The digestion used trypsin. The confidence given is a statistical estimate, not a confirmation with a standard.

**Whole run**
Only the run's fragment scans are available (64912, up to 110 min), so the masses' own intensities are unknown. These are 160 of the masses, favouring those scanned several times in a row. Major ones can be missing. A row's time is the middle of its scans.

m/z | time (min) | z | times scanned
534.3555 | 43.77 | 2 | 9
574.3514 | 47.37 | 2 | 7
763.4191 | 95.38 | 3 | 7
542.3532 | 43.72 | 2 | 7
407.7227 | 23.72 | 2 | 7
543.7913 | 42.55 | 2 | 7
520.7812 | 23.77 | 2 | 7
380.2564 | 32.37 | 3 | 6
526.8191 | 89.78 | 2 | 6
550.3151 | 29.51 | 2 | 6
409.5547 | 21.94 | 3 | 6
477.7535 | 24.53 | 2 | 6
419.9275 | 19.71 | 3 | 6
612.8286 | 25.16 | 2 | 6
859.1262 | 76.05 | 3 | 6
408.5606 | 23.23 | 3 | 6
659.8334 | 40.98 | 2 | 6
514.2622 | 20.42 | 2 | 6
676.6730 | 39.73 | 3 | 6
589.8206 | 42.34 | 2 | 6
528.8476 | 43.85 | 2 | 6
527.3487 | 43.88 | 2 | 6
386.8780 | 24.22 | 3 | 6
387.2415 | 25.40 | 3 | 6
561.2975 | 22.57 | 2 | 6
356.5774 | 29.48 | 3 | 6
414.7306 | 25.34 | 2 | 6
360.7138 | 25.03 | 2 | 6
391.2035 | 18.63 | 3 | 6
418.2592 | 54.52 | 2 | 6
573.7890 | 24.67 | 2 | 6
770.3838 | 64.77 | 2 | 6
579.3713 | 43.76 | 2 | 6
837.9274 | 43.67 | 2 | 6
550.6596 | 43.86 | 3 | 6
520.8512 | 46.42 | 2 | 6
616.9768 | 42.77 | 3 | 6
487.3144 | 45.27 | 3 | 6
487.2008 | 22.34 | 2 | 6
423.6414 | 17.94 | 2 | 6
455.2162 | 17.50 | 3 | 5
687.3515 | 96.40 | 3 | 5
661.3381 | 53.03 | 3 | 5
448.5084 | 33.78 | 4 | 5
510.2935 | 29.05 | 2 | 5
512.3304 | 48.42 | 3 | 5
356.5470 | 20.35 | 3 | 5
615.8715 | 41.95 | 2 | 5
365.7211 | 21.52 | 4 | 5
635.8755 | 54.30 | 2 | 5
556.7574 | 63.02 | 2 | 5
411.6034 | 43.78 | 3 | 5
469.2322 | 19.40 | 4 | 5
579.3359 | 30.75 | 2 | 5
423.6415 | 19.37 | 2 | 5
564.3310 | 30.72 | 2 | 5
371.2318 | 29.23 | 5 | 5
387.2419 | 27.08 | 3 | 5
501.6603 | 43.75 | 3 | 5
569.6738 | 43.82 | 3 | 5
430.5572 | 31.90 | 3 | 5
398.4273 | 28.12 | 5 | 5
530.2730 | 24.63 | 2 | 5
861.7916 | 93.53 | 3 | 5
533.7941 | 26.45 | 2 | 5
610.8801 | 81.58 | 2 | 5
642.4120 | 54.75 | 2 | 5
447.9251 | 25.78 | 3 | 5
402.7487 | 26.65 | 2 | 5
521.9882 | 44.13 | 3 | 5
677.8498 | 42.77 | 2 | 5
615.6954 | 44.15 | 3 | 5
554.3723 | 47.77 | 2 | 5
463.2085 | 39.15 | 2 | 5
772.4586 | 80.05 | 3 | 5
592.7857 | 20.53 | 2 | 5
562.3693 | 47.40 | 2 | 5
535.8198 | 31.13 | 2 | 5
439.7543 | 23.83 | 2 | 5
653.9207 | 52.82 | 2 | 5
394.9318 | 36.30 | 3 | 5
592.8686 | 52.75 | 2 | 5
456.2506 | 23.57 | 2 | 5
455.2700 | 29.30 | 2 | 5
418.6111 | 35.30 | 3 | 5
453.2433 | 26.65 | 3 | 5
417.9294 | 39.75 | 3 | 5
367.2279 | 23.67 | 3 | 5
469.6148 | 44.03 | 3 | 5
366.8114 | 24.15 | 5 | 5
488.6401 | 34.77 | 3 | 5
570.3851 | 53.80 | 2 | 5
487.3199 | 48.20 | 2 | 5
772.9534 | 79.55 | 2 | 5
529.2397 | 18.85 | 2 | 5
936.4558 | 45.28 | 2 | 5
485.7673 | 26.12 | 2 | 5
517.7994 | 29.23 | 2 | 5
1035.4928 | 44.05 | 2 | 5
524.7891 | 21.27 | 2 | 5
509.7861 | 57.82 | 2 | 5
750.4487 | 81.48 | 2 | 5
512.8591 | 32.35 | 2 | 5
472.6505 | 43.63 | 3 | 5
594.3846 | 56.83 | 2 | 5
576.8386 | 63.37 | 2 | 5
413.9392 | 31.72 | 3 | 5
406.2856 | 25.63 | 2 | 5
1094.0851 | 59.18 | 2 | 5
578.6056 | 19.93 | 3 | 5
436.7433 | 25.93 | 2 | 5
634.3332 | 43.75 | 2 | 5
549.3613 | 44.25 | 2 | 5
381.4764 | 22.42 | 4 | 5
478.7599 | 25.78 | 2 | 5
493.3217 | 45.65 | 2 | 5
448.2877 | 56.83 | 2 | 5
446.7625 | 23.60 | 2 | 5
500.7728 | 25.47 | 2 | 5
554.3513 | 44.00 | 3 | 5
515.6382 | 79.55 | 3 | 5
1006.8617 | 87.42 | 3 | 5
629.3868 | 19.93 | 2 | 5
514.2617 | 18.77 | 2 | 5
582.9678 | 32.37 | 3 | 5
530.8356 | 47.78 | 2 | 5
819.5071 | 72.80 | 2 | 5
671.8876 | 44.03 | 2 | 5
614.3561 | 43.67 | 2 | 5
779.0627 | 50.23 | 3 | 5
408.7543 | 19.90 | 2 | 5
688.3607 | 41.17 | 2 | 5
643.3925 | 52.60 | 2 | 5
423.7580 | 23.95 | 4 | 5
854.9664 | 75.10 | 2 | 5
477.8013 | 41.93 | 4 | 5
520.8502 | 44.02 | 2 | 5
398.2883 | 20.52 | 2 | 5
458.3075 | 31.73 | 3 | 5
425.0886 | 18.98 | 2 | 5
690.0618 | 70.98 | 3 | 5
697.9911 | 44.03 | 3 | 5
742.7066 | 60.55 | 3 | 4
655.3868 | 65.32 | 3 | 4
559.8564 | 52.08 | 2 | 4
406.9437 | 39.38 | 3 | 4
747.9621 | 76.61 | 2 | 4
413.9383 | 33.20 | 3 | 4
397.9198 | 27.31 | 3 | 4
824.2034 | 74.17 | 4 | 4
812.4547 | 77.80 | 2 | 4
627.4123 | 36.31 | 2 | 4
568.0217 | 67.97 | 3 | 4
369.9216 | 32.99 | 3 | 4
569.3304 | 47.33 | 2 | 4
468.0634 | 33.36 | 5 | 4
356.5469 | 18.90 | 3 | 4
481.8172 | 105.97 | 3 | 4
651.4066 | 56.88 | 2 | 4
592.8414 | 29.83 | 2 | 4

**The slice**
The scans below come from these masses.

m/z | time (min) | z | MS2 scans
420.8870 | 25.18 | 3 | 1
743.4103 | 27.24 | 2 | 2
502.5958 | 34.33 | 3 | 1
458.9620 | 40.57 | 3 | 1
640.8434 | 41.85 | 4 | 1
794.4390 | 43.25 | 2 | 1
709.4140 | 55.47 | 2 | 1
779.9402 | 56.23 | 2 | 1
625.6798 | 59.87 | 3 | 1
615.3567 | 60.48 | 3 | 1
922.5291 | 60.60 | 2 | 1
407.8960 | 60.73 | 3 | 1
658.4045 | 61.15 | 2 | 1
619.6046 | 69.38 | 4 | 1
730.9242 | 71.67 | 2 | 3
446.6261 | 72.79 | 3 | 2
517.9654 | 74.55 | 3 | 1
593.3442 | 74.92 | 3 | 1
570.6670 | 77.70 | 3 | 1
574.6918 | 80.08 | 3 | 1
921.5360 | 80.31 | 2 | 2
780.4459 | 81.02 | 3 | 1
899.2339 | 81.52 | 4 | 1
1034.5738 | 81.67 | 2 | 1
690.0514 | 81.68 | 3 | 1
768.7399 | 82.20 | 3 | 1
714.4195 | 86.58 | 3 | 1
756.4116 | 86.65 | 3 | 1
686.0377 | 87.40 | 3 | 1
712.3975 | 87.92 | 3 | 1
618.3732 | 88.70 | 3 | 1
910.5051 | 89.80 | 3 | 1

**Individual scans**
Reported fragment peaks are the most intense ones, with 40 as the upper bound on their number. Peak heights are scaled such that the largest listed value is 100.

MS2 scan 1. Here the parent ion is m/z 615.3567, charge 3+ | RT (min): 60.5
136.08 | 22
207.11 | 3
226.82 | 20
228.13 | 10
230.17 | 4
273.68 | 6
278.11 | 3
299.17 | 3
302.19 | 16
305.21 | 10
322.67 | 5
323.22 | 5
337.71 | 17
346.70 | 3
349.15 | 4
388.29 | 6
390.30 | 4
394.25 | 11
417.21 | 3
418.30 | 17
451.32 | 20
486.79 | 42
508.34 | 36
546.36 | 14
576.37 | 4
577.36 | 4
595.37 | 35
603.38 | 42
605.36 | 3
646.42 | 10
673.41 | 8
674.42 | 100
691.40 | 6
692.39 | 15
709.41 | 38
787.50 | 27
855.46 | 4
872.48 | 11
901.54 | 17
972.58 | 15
Fragment annotation: b4 (674.42), b3 (603.38), y4 (709.41), y2 (508.34), y3 (595.37), b5 (787.50), immonium Y (136.08), y1 (451.32), b6 (901.54), b1 (418.30), y4-NH3 (692.39), b7 (972.58), b2 (546.36), y5 (872.48), a4 (646.42), whole tag (305.21), int IN (228.13), y4-H2O (691.40), y5-NH3 (855.46), a1 (390.30), y3-H2O (577.36), int NAY (349.15), int YN (278.11), int AIN (299.17), y4-NH3++ (346.70)
Peptide: [TMTpro]-IQGAINAYNSGK[TMTpro] (tentative); alternatively [TMTpro]-IQGALNAYNSGK[TMTpro] (tentative)

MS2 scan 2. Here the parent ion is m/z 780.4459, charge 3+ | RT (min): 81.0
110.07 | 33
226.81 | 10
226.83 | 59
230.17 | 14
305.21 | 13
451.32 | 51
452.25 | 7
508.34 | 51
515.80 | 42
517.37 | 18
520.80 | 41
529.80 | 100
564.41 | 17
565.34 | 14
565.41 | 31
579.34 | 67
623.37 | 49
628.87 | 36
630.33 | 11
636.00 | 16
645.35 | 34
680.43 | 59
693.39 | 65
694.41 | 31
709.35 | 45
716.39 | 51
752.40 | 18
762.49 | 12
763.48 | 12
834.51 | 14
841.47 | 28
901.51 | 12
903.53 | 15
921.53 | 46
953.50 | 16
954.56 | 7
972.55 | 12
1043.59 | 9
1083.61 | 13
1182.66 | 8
Fragment annotation: b7++ (529.80), b8++ (579.34), b10++ (693.39), b3 (680.43), y1 (451.32), y2 (508.34), y3 (623.37), b6 (921.53), b7-H2O++ (520.80), b9++ (628.87), immonium H (110.07), y4 (694.41), y5 (841.47), b2 (517.37), b6-H2O (903.53), b5 (834.51), y7 (1083.61), whole tag (305.21), y8 (1182.66), y6 (954.56)
Peptide: [TMTpro]-VLYPGSHVVEIFAN[Deamidated]GK[TMTpro] (confident)

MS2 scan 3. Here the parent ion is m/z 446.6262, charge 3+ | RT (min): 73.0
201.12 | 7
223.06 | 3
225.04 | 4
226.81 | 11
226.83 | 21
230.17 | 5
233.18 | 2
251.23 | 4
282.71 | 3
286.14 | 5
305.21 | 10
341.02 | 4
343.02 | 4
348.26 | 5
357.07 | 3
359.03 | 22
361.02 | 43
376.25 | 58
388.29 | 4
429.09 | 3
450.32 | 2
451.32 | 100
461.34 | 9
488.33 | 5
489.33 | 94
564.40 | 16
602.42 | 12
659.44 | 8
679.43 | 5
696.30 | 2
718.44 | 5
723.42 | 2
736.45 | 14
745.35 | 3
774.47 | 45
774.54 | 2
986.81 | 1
Fragment annotation: y1 (451.32), b2 (489.33), b1 (376.25), b5 (774.47), y2 (564.40), y4 (736.45), b3 (602.42), whole tag (305.21), a2 (461.34), b4 (659.44), a1 (348.26), y3 (679.43), int IGD (286.14), y4-H2O (718.44), y2++ (282.71)
Peptide: [TMTpro]-AIIGDIK[TMTpro] (leaning); alternatively [TMTpro]-AILGDLK[TMTpro] (doubtful)

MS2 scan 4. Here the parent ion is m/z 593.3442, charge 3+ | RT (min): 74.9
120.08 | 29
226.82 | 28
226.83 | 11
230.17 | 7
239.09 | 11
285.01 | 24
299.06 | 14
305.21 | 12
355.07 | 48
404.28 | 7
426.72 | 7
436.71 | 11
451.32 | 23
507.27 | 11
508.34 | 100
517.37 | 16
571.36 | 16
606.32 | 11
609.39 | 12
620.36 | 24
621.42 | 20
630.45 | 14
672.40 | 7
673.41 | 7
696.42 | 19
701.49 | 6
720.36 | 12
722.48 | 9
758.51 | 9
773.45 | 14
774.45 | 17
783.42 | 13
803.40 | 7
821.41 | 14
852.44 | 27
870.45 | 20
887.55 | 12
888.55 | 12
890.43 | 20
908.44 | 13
Fragment annotation: y2 (508.34), b5-H2O (852.44), b3 (620.36), y1 (451.32), b5 (870.45), y4 (696.42), b4 (783.42), whole tag (305.21), y3 (609.39), b2 (507.27)
Peptide: [TMTpro]-SDLYSLVSTGK[TMTpro] (confident)

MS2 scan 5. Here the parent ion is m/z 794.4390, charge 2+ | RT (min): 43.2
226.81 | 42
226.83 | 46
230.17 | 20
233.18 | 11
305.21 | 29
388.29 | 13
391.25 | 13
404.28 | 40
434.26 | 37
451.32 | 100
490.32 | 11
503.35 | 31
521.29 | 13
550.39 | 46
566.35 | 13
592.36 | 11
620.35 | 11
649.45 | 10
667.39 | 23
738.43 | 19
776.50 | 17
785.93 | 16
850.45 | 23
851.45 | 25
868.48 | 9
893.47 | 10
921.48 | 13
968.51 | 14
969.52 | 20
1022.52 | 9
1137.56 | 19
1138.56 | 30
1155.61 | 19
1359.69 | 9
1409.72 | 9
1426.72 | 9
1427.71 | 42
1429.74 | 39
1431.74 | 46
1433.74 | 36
Fragment annotation: y1 (451.32), b1 (434.26), whole tag (305.21), b5 isotope (851.45), y3 (667.39), b5 (850.45), y4 (738.43), b8 (1137.56), y6 (968.51), b2 (521.29), b6 (921.48), y2 (566.35), a3 (592.36), b3 (620.35), b7 (1022.52)
Peptide: [TMTpro]-ESVTEATDK[TMTpro] (confident)

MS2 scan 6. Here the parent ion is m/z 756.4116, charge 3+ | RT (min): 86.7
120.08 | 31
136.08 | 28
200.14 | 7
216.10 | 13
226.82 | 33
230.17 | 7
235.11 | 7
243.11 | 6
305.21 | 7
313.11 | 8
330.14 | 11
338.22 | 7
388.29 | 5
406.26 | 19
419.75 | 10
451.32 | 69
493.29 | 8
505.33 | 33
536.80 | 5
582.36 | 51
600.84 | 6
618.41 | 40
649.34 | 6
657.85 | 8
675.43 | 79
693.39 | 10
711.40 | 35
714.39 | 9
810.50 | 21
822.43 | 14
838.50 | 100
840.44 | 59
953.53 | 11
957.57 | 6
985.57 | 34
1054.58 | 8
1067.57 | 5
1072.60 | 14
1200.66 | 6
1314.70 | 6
Fragment annotation: b5 (838.50), b4 (675.43), y1 (451.32), y4 (840.44), y2 (582.36), b3 (618.41), y3 (711.40), b6 (985.57), b2 (505.33), immonium F (120.08), immonium Y (136.08), a5 (810.50), b1 (406.26), b7 (1072.60), y4-H2O (822.43), int SQ (216.10), y5 (953.53), int SQN (330.14), y3-H2O (693.39), b7-H2O (1054.58), int FS (235.11), whole tag (305.21), b9 (1314.70), a6 (957.57), int QN (243.11), b8 (1200.66), y6 (1067.57)
Peptide: [TMTpro]-TVIGYFSQNIEEMK[TMTpro] (confident)

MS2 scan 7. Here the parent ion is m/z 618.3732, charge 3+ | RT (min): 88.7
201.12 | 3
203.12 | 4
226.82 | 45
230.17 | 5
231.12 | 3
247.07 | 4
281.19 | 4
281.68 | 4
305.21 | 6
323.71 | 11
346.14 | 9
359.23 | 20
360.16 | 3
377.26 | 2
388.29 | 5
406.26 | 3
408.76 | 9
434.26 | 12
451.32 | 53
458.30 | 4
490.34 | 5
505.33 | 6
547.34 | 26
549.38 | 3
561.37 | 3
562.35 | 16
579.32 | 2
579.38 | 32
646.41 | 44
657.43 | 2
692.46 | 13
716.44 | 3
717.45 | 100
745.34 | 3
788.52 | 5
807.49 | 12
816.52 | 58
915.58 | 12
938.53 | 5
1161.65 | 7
Fragment annotation: b4 (717.45), b5 (816.52), y1 (451.32), b3 (646.41), y2 (579.38), b2 (547.34), y2-NH3 (562.35), y3 (692.46), y4 (807.49), b6 (915.58), b1 (434.26), int VMD (346.14), b8 (1161.65), whole tag (305.21), y5 (938.53), a5 (788.52), int MD (247.07), y2-NH3++ (281.68), int VM-CO (203.12), y2-H2O (561.37), a1 (406.26), int MDL (360.16), int VM (231.12)
Peptide: [TMTpro]-EIVAVVMDLQK[TMTpro] (confident)

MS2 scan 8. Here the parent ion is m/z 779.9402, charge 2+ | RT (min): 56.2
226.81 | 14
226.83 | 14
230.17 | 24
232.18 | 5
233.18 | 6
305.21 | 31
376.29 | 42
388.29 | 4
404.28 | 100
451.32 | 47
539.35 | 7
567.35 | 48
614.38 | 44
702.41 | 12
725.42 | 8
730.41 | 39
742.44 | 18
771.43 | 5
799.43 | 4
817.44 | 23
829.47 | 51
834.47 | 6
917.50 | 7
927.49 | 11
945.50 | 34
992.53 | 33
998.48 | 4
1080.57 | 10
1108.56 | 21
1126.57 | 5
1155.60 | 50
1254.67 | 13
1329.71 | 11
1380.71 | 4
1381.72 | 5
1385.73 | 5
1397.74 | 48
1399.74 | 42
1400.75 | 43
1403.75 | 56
Fragment annotation: b1 (404.28), y4 (829.47), y6 (1155.60), b2 (567.35), y1 (451.32), y2 (614.38), a1 (376.29), b3 (730.41), b5 (945.50), y5 (992.53), whole tag (305.21), b4 (817.44), b6 (1108.56), y3 (742.44), a3 (702.41), b5-H2O (927.49), a6 (1080.57), y3-NH3 (725.42), a2 (539.35), a5 (917.50), precursor-NH3++ (771.43), b4-H2O (799.43)
Peptide: [TMTpro]-VYYSQYK[TMTpro] (confident)

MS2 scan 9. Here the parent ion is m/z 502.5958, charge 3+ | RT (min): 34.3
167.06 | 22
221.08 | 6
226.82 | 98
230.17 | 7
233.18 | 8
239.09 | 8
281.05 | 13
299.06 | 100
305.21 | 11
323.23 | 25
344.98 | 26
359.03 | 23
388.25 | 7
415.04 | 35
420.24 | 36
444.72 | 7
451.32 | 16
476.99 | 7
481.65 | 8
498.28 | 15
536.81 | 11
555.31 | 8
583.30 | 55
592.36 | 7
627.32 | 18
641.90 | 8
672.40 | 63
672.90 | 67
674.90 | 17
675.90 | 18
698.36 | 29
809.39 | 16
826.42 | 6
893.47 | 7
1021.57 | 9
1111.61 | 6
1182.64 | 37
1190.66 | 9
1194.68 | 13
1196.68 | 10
Fragment annotation: b2 (583.30), b1 (420.24), y6 (698.36), y5 (627.32), y7-NH3 (809.39), y4 (498.28), whole tag (305.21), a2 (555.31), y7 (826.42)
Peptide: [TMTpro]-DYPQAESVHR (confident)

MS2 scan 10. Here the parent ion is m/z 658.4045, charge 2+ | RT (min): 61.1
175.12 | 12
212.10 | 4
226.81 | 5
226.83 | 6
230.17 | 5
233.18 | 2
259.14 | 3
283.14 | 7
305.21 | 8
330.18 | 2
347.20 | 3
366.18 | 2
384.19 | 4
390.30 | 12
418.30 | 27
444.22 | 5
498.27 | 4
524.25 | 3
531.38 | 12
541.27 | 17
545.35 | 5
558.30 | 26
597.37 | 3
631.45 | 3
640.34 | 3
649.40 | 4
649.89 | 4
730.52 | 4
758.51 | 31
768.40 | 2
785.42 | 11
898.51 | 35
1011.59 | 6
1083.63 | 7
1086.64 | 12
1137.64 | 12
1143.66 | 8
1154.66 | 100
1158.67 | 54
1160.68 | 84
Fragment annotation: y8 (898.51), b4 (758.51), b1 (418.30), y5 (558.30), y5-NH3 (541.27), b2 (531.38), a1 (390.30), y1 (175.12), y7 (785.42), whole tag (305.21), int PNA (283.14), y4-NH3 (444.22), a4 (730.52), int PNAT (384.19), precursor-NH3++ (649.89), precursor-H2O++ (649.40), y3 (347.20), a3 (631.45), y6-NH3 (640.34), y2-NH3 (259.14), y7-NH3 (768.40), y3-NH3 (330.18)
Peptide: [TMTpro]-ILQVPNATR (confident)

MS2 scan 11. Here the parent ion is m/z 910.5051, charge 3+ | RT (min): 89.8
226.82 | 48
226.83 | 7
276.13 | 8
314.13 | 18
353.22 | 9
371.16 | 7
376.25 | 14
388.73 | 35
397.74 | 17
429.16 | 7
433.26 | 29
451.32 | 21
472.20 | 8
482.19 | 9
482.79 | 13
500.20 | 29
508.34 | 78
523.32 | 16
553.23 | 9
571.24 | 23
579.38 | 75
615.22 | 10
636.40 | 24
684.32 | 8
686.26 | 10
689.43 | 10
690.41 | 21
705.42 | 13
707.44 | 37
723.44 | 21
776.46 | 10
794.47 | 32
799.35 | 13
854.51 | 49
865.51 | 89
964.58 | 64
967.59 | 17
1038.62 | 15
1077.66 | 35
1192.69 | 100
Fragment annotation: b9 (1192.69), b6 (865.51), y2 (508.34), y3 (579.38), b7 (964.58), y5 (854.51), y4 (707.44), b8 (1077.66), b5 (794.47), int PTDGE (500.20), b3 (636.40), int PTDGEA (571.24), b4 (723.44), y4-NH3 (690.41), y1 (451.32), int DPT (314.13), y6 (967.59), b2 (523.32), y7 (1038.62), b1 (376.25), b4-H2O (705.42), b5-H2O (776.46), y4-H2O (689.43), int FQ (276.13), int PTDG (371.16), int DPTD (429.16)
Peptide: [TMTpro]-AFLSAAVLDPTDGEALFQAGK[TMTpro] (confident)

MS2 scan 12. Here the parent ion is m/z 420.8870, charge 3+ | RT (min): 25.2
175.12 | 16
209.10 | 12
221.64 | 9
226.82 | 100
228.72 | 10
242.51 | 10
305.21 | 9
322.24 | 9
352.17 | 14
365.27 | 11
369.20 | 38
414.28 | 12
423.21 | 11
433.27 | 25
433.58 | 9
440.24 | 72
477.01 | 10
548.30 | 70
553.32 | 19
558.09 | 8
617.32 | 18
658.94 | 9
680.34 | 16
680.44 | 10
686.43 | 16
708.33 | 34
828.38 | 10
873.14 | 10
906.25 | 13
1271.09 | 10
Fragment annotation: y4 (440.24), b2 (548.30), y3 (369.20), b3 (708.33), b1 (433.27), y5 (553.32), y1 (175.12), a3 (680.34), y3-NH3 (352.17), int AH (209.10), y4-NH3 (423.21), y7 (828.38), whole tag (305.21)
Peptide: [TMTpro]-QDC[Carbamidomethyl]IAHGR (fairly confident)

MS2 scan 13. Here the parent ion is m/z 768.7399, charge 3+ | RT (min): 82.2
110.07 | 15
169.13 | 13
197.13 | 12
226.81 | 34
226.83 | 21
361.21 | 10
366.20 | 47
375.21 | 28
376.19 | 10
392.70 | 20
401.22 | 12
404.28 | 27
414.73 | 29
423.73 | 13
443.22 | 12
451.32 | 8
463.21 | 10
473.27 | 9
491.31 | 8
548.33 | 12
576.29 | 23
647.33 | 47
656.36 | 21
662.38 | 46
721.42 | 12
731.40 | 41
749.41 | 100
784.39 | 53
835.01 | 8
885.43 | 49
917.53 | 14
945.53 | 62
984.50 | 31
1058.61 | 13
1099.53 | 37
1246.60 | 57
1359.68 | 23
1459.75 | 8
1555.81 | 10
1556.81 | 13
Fragment annotation: b5 (749.41), b7 (945.53), y10 (1246.60), y6 (784.39), y7 (885.43), y5 (647.33), b4 (662.38), b5-H2O (731.40), y9 (1099.53), y8 (984.50), b1 (404.28), y4 (576.29), y11 (1359.68), y6++ (392.70), immonium H (110.07), a7 (917.53), y13 isotope (1556.81), b8 (1058.61), int PV-CO (169.13), y7++ (443.22), b3 (548.33), int PV (197.13), a5 (721.42), y3 (463.21), y13 (1555.81), int IFD (376.19), b2 (491.31)
Peptide: [TMTpro]-VSGNSPVIFDVTHALQC[Carbamidomethyl]R (confident)

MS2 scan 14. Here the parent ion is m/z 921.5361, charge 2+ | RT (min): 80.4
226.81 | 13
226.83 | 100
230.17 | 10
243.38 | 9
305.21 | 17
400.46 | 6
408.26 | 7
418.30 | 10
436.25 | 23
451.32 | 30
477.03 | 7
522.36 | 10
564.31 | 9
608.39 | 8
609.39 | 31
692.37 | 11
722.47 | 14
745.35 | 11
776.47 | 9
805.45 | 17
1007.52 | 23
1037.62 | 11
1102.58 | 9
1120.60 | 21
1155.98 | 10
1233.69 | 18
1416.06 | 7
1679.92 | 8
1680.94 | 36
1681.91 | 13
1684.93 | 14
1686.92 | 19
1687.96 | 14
Fragment annotation: y3 (609.39), y1 (451.32), b6 (1007.52), b1 (436.25), b7 (1120.60), b8 (1233.69), whole tag (305.21), b4 (805.45), y4 (722.47), b3 (692.37), y7 (1037.62), y2 (522.36), b7-H2O (1102.58), b2 (564.31), a1 (408.26)
Peptide: [TMTpro]-MQQLDSIISAK[TMTpro] (confident)

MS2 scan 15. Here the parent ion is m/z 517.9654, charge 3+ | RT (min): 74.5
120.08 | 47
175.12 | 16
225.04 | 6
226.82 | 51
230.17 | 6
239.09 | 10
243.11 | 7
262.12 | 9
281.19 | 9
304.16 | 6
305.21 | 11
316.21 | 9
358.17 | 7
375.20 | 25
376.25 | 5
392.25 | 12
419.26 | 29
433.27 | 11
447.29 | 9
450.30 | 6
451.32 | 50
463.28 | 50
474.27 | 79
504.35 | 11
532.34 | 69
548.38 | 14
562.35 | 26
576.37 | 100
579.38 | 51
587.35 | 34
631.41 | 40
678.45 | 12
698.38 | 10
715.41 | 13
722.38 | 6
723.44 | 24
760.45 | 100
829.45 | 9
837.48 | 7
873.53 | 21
Fragment annotation: b3 (576.37), y4 (474.27), b2 (463.28), immonium F (120.08), y5 (587.35), y3 (375.20), b4 (723.44), y1 (175.12), a3 (548.38), y6 (715.41), b1 (392.25), whole tag (305.21), y6-NH3 (698.38), int FN (262.12), y7 (829.45), y3-NH3 (358.17), int NQ (243.11), b5 (837.48), y2 (304.16)
Peptide: [TMTpro]-SALFNQIVAER (confident)
Further peaks fit a co-eluting peptide: [TMTpro]-NLVELVQK[TMTpro] (3+), giving y1 (451.32), b2 (532.34), y2 (579.38), b3 (631.41), y3 (678.45), b4 (760.45), b5 (873.53)

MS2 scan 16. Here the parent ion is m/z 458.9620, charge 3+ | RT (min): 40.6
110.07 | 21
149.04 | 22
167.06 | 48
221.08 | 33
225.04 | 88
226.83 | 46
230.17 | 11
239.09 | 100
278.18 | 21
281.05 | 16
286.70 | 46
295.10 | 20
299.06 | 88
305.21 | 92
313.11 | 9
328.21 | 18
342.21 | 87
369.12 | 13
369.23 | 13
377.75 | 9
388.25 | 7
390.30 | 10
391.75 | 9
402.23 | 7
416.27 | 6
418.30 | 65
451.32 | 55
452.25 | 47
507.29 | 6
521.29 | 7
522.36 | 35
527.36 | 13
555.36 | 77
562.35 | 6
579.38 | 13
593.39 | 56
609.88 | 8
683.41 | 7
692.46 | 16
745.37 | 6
Fragment annotation: whole tag (305.21), b3++ (342.21), b2 (555.36), b1 (418.30), y3 (593.39), y1 (451.32), y2 (522.36), immonium H (110.07), b2++ (278.18), y4 (692.46), a2 (527.36), a1 (390.30), b4++ (391.75), b3 (683.41)
Peptide: [TMTpro]-IHQVAAK[TMTpro] (confident)

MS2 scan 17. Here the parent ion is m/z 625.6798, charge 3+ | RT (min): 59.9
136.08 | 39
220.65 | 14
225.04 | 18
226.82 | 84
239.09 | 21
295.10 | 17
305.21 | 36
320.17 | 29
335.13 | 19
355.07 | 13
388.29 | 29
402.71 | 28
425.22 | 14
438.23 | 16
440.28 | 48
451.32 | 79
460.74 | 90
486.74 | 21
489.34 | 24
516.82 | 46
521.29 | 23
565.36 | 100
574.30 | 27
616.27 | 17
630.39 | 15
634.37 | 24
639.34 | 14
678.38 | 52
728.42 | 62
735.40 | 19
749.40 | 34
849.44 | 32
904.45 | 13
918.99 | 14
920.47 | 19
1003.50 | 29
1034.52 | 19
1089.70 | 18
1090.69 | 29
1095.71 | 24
Fragment annotation: y2 (565.36), y1 (451.32), y3 (728.42), b3 (678.38), immonium Y (136.08), whole tag (305.21), b5 (849.44), b6 (920.47), int YGN (335.13), b7 (1034.52), b4 (735.40)
Peptide: [TMTpro]-Q[Ammonia-loss]VYGNANLYNK[TMTpro] (leaning)

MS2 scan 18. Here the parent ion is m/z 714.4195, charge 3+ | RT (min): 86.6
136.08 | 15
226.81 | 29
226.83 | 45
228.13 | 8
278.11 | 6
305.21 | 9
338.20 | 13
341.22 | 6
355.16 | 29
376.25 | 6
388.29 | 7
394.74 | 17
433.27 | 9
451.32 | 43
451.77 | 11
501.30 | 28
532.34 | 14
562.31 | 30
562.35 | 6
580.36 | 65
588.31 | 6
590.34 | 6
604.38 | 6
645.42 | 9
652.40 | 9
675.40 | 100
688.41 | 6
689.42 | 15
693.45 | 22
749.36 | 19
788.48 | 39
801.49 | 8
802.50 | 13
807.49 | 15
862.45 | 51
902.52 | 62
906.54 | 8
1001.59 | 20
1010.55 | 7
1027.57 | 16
Fragment annotation: b4 (675.40), y2 (580.36), b6 (902.52), y1 (451.32), b5 (788.48), b3 (562.31), y3 (693.45), b7 (1001.59), y6 (1027.57), immonium Y (136.08), y4 (807.49), whole tag (305.21), b2 (433.27), int IN (228.13), y6-NH3 (1010.55), int YN (278.11), int LIN (341.22), y2-H2O (562.35), b1 (376.25)
Peptide: [TMTpro]-AGELINVIGYNIEK[TMTpro] (confident)

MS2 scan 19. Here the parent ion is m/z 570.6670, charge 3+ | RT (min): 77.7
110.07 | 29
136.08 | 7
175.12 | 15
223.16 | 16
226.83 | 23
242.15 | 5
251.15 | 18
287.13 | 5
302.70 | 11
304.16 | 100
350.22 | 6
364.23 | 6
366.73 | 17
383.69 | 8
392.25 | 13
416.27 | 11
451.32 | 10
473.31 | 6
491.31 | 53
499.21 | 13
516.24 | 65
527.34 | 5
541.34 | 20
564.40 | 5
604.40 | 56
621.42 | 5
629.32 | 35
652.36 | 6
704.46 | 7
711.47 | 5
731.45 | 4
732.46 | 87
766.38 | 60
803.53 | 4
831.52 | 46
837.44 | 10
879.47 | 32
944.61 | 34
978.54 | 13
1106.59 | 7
Fragment annotation: y2 (304.16), b4 (732.46), y4 (516.24), y6 (766.38), b3 (604.40), b2 (491.31), b5 (831.52), y5 (629.32), b6 (944.61), y7 (879.47), immonium H (110.07), b7++ (541.34), int LH (251.15), int LH-CO (223.16), y1 (175.12), y4-NH3 (499.21), b1 (392.25), y8 (978.54), y6++ (383.69), a4 (704.46), y9 (1106.59), int LHI (364.23), int VLH (350.22), b2-H2O (473.31), int LQ (242.15), y2-NH3 (287.13), a5 (803.53)
Peptide: [TMTpro]-SVLQVLHIPDER (confident)

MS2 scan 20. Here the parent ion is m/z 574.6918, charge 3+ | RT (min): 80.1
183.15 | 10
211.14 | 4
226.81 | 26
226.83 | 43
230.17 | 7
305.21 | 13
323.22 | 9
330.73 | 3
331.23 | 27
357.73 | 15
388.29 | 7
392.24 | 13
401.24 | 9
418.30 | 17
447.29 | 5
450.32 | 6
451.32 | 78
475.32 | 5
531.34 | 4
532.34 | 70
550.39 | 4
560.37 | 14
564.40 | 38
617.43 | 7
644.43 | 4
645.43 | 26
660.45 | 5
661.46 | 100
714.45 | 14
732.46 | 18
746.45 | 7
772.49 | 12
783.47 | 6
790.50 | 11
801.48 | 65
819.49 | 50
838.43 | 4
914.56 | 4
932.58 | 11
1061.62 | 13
Fragment annotation: y3 (661.46), y1 (451.32), b2 (532.34), b5-H2O (801.48), b5 (819.49), y2 (564.40), y3++ (331.23), b3 (645.43), b4 (732.46), b1 (418.30), b4-H2O (714.45), b7 (1061.62), whole tag (305.21), y4-H2O (772.49), y4 (790.50), b6 (932.58), int PL-CO (183.15), int ISSI (401.24), a3 (617.43), b6-H2O (914.56), int PL (211.14), y3-NH3 (644.43)
Peptide: [TMTpro]-INISSIEPLK[TMTpro] (confident)

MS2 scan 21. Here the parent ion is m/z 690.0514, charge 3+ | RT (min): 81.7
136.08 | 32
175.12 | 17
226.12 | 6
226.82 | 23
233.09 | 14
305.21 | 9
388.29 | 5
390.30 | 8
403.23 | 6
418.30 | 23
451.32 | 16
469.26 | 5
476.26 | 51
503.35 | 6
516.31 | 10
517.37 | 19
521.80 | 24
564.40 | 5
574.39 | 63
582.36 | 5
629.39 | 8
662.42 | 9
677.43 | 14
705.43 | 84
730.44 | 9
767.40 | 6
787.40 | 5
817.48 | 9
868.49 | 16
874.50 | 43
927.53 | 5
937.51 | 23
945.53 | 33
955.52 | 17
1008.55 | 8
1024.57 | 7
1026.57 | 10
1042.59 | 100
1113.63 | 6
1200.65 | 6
Fragment annotation: y10 (1042.59), b4 (705.43), b3 (574.39), y8 (874.50), y9 (945.53), immonium Y (136.08), y10++ (521.80), b6-H2O (937.51), b1 (418.30), b2 (517.37), y1 (175.12), b6 (955.52), b5 (868.49), a4 (677.43), y4 (516.31), b7 (1026.57), y6 (730.44), whole tag (305.21), y7 (817.48), a1 (390.30), y5 (629.39), b7-H2O (1008.55), y10-H2O (1024.57), y11 (1113.63), y3 (403.23), int PAG (226.12), y12 (1200.65), y9-H2O (927.53)
Peptide: [TMTpro]-IVGMYSAPAGSTILIDR (confident)

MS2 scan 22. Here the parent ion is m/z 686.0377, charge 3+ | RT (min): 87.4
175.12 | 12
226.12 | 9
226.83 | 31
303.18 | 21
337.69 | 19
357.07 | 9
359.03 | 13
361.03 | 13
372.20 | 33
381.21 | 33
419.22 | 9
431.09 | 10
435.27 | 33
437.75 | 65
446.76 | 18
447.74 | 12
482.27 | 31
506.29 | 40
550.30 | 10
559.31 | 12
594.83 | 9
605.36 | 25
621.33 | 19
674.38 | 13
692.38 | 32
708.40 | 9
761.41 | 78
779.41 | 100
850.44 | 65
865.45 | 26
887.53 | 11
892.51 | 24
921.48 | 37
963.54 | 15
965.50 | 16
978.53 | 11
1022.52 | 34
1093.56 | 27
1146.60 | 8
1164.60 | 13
Fragment annotation: b5 (779.41), b5-H2O (761.41), y8 (850.44), b2 (506.29), y9 (921.48), y10 (1022.52), y3 (435.27), y11 (1093.56), b3 (605.36), b6 (892.51), y5 (621.33), b7 (963.54), y12 (1164.60), b4-H2O (674.38), y1 (175.12), y4 (550.30), y12-H2O (1146.60)
Peptide: [TMTpro]-SNVSSLAATAASAADLFR (confident)
Further peaks fit a co-eluting peptide: [TMTpro]-AAFNEGAILGSVVNFSR (3+), giving b4 (708.40), y8 (865.45), b7 (965.50), y9 (978.53)

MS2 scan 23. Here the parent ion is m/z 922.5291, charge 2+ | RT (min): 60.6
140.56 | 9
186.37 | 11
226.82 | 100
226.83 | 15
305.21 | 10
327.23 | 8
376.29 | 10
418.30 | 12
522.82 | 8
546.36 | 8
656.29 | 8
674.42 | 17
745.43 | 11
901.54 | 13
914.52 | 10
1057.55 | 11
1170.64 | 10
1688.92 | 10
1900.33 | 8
Fragment annotation: b4 (674.42), b6 (901.54), b1 (418.30), y7 (1057.55), whole tag (305.21), y8 (1170.64), b2 (546.36)
Peptide: [TMTpro]-IQGAINAYNSGK[TMTpro] (tentative); alternatively [TMTpro]-IQGALNAYNSGK[TMTpro] (tentative)

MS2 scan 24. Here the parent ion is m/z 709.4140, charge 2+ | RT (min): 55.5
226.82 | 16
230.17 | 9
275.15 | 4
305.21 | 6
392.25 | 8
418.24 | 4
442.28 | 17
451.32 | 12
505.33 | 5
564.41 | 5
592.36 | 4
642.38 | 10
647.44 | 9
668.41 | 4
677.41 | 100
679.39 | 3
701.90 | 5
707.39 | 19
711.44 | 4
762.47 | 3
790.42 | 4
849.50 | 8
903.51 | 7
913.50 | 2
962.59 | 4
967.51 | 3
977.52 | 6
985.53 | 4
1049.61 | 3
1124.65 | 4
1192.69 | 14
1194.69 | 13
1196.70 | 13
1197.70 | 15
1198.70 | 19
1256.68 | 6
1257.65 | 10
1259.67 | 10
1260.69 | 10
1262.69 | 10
Fragment annotation: precursor-CH4SO++ (677.41), b4 (707.39), y1 (451.32), y3-CH4SO (647.44), b1 (392.25), y5-CH4SO (849.50), b6-CH4SO (903.51), whole tag (305.21), b2 (505.33), y2 (564.41), y3 (711.44), y6-CH4SO (962.59), b3 (592.36), b5-CH4SO (790.42), b6 (967.51), a4 (679.39), y4-CH4SO (762.47), y5 (913.50)
Peptide: [TMTpro]-SLSDM[Oxidation]LK[TMTpro] (confident)

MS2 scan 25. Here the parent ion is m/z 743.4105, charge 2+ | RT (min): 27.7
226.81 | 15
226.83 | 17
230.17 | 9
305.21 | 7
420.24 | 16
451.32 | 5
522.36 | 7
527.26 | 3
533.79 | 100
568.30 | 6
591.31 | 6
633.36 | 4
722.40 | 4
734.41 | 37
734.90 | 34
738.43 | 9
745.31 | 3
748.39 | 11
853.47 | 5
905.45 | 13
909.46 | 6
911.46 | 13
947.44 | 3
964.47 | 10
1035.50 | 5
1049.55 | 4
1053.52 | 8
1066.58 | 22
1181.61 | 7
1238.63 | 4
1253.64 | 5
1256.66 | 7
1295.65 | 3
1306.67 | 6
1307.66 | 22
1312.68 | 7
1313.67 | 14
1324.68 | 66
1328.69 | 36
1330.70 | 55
Fragment annotation: y7++ (533.79), precursor-H2O++ (734.41), precursor-NH3++ (734.90), y7 (1066.58), b1 (420.24), b4 (748.39), b6 (964.47), y4 (738.43), y2 (522.36), whole tag (305.21), b7 (1035.50), y1 (451.32), b3 (633.36), y7-NH3 (1049.55), b6-NH3 (947.44)
Peptide: [TMTpro]-N[Deamidated]GRDSEAK[TMTpro] (confident)

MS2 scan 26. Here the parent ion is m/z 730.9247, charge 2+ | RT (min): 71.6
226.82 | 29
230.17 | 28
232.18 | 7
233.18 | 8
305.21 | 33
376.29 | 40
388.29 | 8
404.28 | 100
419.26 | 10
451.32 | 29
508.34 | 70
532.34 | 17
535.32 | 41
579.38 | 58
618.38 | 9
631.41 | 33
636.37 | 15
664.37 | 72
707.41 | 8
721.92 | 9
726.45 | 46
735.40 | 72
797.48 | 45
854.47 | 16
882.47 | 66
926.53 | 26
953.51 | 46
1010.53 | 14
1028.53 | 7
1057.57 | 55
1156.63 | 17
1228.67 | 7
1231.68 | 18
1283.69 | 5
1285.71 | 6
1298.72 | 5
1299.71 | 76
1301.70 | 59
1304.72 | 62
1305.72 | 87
Fragment annotation: b1 (404.28), b3 (664.37), b4 (735.40), y2 (508.34), b5 (882.47), y3 (579.38), y7 (1057.57), y4 (726.45), b6 (953.51), y5 (797.48), b2 (535.32), a1 (376.29), whole tag (305.21), y1 (451.32), y6 (926.53), a5 (854.47), a3 (636.37), b7 (1010.53), precursor-H2O++ (721.92), a4 (707.41)
Peptide: [TMTpro]-VMEAFAGK[TMTpro] (confident)

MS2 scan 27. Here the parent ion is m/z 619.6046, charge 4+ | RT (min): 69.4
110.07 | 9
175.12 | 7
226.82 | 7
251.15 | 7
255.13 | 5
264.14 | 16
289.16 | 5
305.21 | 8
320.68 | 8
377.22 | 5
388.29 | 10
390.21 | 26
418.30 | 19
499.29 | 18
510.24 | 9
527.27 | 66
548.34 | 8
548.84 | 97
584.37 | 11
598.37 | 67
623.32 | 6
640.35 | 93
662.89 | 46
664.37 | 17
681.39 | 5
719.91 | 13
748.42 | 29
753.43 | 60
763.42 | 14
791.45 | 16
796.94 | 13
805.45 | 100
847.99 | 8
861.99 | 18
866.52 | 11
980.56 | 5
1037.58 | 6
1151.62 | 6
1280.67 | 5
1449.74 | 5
Fragment annotation: b9++ (805.45), b4++ (548.84), y5 (640.35), b5++ (598.37), y4 (527.27), y6 (753.43), b6++ (662.89), b8++ (748.42), y3 (390.21), b1 (418.30), b10++ (861.99), b3 (664.37), y4++ (264.14), b9-NH3++ (796.94), b7++ (719.91), y7 (866.52), immonium H (110.07), y4-NH3 (510.24), int DK[TMTpro] (548.34), y5++ (320.68), whole tag (305.21), int LH (251.15), y1 (175.12), y5-NH3 (623.32), y9 (1037.58), y10 (1151.62), y6++ (377.22), y8 (980.56), y2 (289.16), y4-H2O++ (255.13), y11 (1280.67)
Peptide: [TMTpro]-LMDK[TMTpro]VENGNIILHTNR (confident)

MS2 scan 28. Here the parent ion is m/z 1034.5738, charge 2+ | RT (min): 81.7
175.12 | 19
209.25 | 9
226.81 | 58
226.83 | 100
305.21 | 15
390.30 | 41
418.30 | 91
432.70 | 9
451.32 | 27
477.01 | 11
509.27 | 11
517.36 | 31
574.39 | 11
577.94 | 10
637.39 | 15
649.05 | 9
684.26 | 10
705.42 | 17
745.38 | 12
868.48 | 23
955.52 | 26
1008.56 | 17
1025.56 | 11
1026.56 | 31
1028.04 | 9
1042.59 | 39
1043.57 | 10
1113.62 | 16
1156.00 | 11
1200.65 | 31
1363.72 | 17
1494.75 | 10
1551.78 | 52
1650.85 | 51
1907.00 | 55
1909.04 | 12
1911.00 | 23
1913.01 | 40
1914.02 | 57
Same neutral mass as scan 21, at another charge and at about the same time. Shared peaks include scan 21's b3, b4, b6, b7, y1, y10, y11 and y12.
Fragment annotation: b1 (418.30), y15 (1551.78), y16 (1650.85), a1 (390.30), y10 (1042.59), b2 (517.36), y12 (1200.65), b7 (1026.56), b6 (955.52), y1 (175.12), y13 (1363.72), b4 (705.42), y11 (1113.62), whole tag (305.21), b3 (574.39), precursor-H2O++ (1025.56), y14 (1494.75)
Peptide: [TMTpro]-IVGMYSAPAGSTILIDR (confident)

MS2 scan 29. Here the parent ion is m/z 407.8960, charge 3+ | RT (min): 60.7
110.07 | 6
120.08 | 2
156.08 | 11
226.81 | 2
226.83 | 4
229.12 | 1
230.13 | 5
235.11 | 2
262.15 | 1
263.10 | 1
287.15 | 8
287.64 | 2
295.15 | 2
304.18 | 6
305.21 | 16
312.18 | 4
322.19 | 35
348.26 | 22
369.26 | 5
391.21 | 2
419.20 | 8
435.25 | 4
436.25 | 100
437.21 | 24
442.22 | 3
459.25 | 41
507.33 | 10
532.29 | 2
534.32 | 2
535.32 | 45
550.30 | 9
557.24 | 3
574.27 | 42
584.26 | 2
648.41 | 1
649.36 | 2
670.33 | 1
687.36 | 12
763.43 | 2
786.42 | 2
Fragment annotation: b1 (436.25), b2 (535.32), y4 (574.27), y3 (459.25), whole tag (305.21), y5 (687.36), y1 (156.08), a2 (507.33), int DFR (419.20), immonium H (110.07), int FR (304.18), y3++ (230.13), y2 (312.18), y3-NH3 (442.22), y4-NH3 (557.24), int IDFR (532.29), immonium F (120.08), y6 (786.42), b4 (763.43), int DF-CO (235.11), y4++ (287.64), y2-NH3 (295.15), int ID (229.12), int DF (263.10), b3 (648.41), y5-NH3 (670.33)
Peptide: [TMTpro]-MVIDFRH (confident)

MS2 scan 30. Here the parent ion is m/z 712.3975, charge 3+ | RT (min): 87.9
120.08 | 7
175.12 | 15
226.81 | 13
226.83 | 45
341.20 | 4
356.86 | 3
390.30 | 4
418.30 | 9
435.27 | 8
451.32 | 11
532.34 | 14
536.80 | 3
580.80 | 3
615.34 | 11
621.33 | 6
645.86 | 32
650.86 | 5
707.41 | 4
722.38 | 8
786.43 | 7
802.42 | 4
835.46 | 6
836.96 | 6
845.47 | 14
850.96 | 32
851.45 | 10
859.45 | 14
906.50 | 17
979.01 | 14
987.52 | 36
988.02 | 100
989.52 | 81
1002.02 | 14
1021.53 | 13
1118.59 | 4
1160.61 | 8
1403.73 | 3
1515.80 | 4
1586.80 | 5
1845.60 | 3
Fragment annotation: b13++ (850.96), y11++ (645.86), y8 (906.50), y1 (175.12), b5 (845.47), y15++ (859.45), b2 (532.34), y9 (1021.53), b8++ (615.34), b1 (418.30), y10-NH3 (1160.61), y3 (435.27), y6 (722.38), b12++ (786.43), immonium F (120.08), y5 (621.33), y7 (835.46), b9++ (650.86), y14-NH3 (1586.80), y14++ (802.42), b10++ (707.41), a1 (390.30), y10-NH3++ (580.80)
Peptide: [TMTpro]-LNPSEIRDALTGELFR (confident)

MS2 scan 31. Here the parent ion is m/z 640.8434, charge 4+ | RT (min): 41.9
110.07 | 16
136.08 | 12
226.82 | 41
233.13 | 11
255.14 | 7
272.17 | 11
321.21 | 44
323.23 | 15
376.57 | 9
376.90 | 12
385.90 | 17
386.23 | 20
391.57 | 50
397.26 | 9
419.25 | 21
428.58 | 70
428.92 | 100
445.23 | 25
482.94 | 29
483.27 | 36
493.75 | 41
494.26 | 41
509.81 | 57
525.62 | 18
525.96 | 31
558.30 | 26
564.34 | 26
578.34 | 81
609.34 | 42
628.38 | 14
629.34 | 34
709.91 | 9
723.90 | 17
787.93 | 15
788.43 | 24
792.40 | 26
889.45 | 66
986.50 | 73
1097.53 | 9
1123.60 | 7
Fragment annotation: none
Peptide: no reliable match

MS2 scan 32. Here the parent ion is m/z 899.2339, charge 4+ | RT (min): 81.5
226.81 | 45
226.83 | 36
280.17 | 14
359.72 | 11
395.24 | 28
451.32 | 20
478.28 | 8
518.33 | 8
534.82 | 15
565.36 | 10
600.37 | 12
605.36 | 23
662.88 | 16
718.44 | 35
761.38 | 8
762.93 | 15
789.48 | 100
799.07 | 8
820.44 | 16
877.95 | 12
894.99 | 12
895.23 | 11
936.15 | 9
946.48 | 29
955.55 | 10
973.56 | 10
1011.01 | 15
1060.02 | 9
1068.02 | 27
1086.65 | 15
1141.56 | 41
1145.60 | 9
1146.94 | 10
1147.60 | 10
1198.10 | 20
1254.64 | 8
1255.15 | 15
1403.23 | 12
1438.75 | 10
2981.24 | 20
Fragment annotation: b5 (789.48), y16++ (1141.56), b4 (718.44), y13++ (946.48), y15++ (1068.02), b3 (605.36), y17++ (1198.10), y1 (451.32), y11++ (820.44), y8++ (662.88), y10++ (762.93), y14++ (1011.01), y18++ isotope (1255.15), b8 (1086.65), precursor-NH3++++ (894.99), y12++ (877.95), y21++ (1403.23), precursor-NH3++++ isotope (895.23), y22++ (1438.75), b7 (973.56), b7-H2O (955.55), y2 (565.36), y16+++ (761.38), y18++ (1254.64), b2 (518.33), y17+++ (799.07)
Peptide: [TMTpro]-VNSIAPSLILFNEHDDAEYRQQALNK[TMTpro] (confident)

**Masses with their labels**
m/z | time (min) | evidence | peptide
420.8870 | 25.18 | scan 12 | [TMTpro]-QDC[Carbamidomethyl]IAHGR
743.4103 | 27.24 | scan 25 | [TMTpro]-N[Deamidated]GRDSEAK[TMTpro]
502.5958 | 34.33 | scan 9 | [TMTpro]-DYPQAESVHR
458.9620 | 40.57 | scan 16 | [TMTpro]-IHQVAAK[TMTpro]
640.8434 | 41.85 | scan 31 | no label
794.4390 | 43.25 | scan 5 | [TMTpro]-ESVTEATDK[TMTpro]
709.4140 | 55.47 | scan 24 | [TMTpro]-SLSDM[Oxidation]LK[TMTpro]
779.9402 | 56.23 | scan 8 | [TMTpro]-VYYSQYK[TMTpro]
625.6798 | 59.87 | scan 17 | [TMTpro]-Q[Ammonia-loss]VYGNANLYNK[TMTpro] (uncertain)
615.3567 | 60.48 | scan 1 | [TMTpro]-IQGAINAYNSGK[TMTpro] (I or L uncertain)
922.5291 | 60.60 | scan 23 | [TMTpro]-IQGAINAYNSGK[TMTpro] (I or L uncertain)
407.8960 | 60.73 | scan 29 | [TMTpro]-MVIDFRH
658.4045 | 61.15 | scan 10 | [TMTpro]-ILQVPNATR
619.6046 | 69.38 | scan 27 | [TMTpro]-LMDK[TMTpro]VENGNIILHTNR
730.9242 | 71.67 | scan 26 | [TMTpro]-VMEAFAGK[TMTpro]
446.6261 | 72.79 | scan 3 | [TMTpro]-AIIGDIK[TMTpro] (I or L uncertain)
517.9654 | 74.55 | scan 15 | [TMTpro]-SALFNQIVAER
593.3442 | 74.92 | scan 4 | [TMTpro]-SDLYSLVSTGK[TMTpro]
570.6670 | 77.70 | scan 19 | [TMTpro]-SVLQVLHIPDER
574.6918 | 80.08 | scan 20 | [TMTpro]-INISSIEPLK[TMTpro]
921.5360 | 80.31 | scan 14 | [TMTpro]-MQQLDSIISAK[TMTpro]
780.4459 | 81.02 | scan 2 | [TMTpro]-VLYPGSHVVEIFAN[Deamidated]GK[TMTpro]
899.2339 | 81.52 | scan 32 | [TMTpro]-VNSIAPSLILFNEHDDAEYRQQALNK[TMTpro]
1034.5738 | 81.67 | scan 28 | [TMTpro]-IVGMYSAPAGSTILIDR
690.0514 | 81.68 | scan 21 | [TMTpro]-IVGMYSAPAGSTILIDR
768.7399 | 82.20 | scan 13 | [TMTpro]-VSGNSPVIFDVTHALQC[Carbamidomethyl]R
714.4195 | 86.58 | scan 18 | [TMTpro]-AGELINVIGYNIEK[TMTpro]
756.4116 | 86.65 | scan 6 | [TMTpro]-TVIGYFSQNIEEMK[TMTpro]
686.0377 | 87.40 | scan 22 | [TMTpro]-SNVSSLAATAASAADLFR
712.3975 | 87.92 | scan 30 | [TMTpro]-LNPSEIRDALTGELFR
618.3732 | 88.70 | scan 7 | [TMTpro]-EIVAVVMDLQK[TMTpro]
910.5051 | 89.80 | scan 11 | [TMTpro]-AFLSAAVLDPTDGEALFQAGK[TMTpro]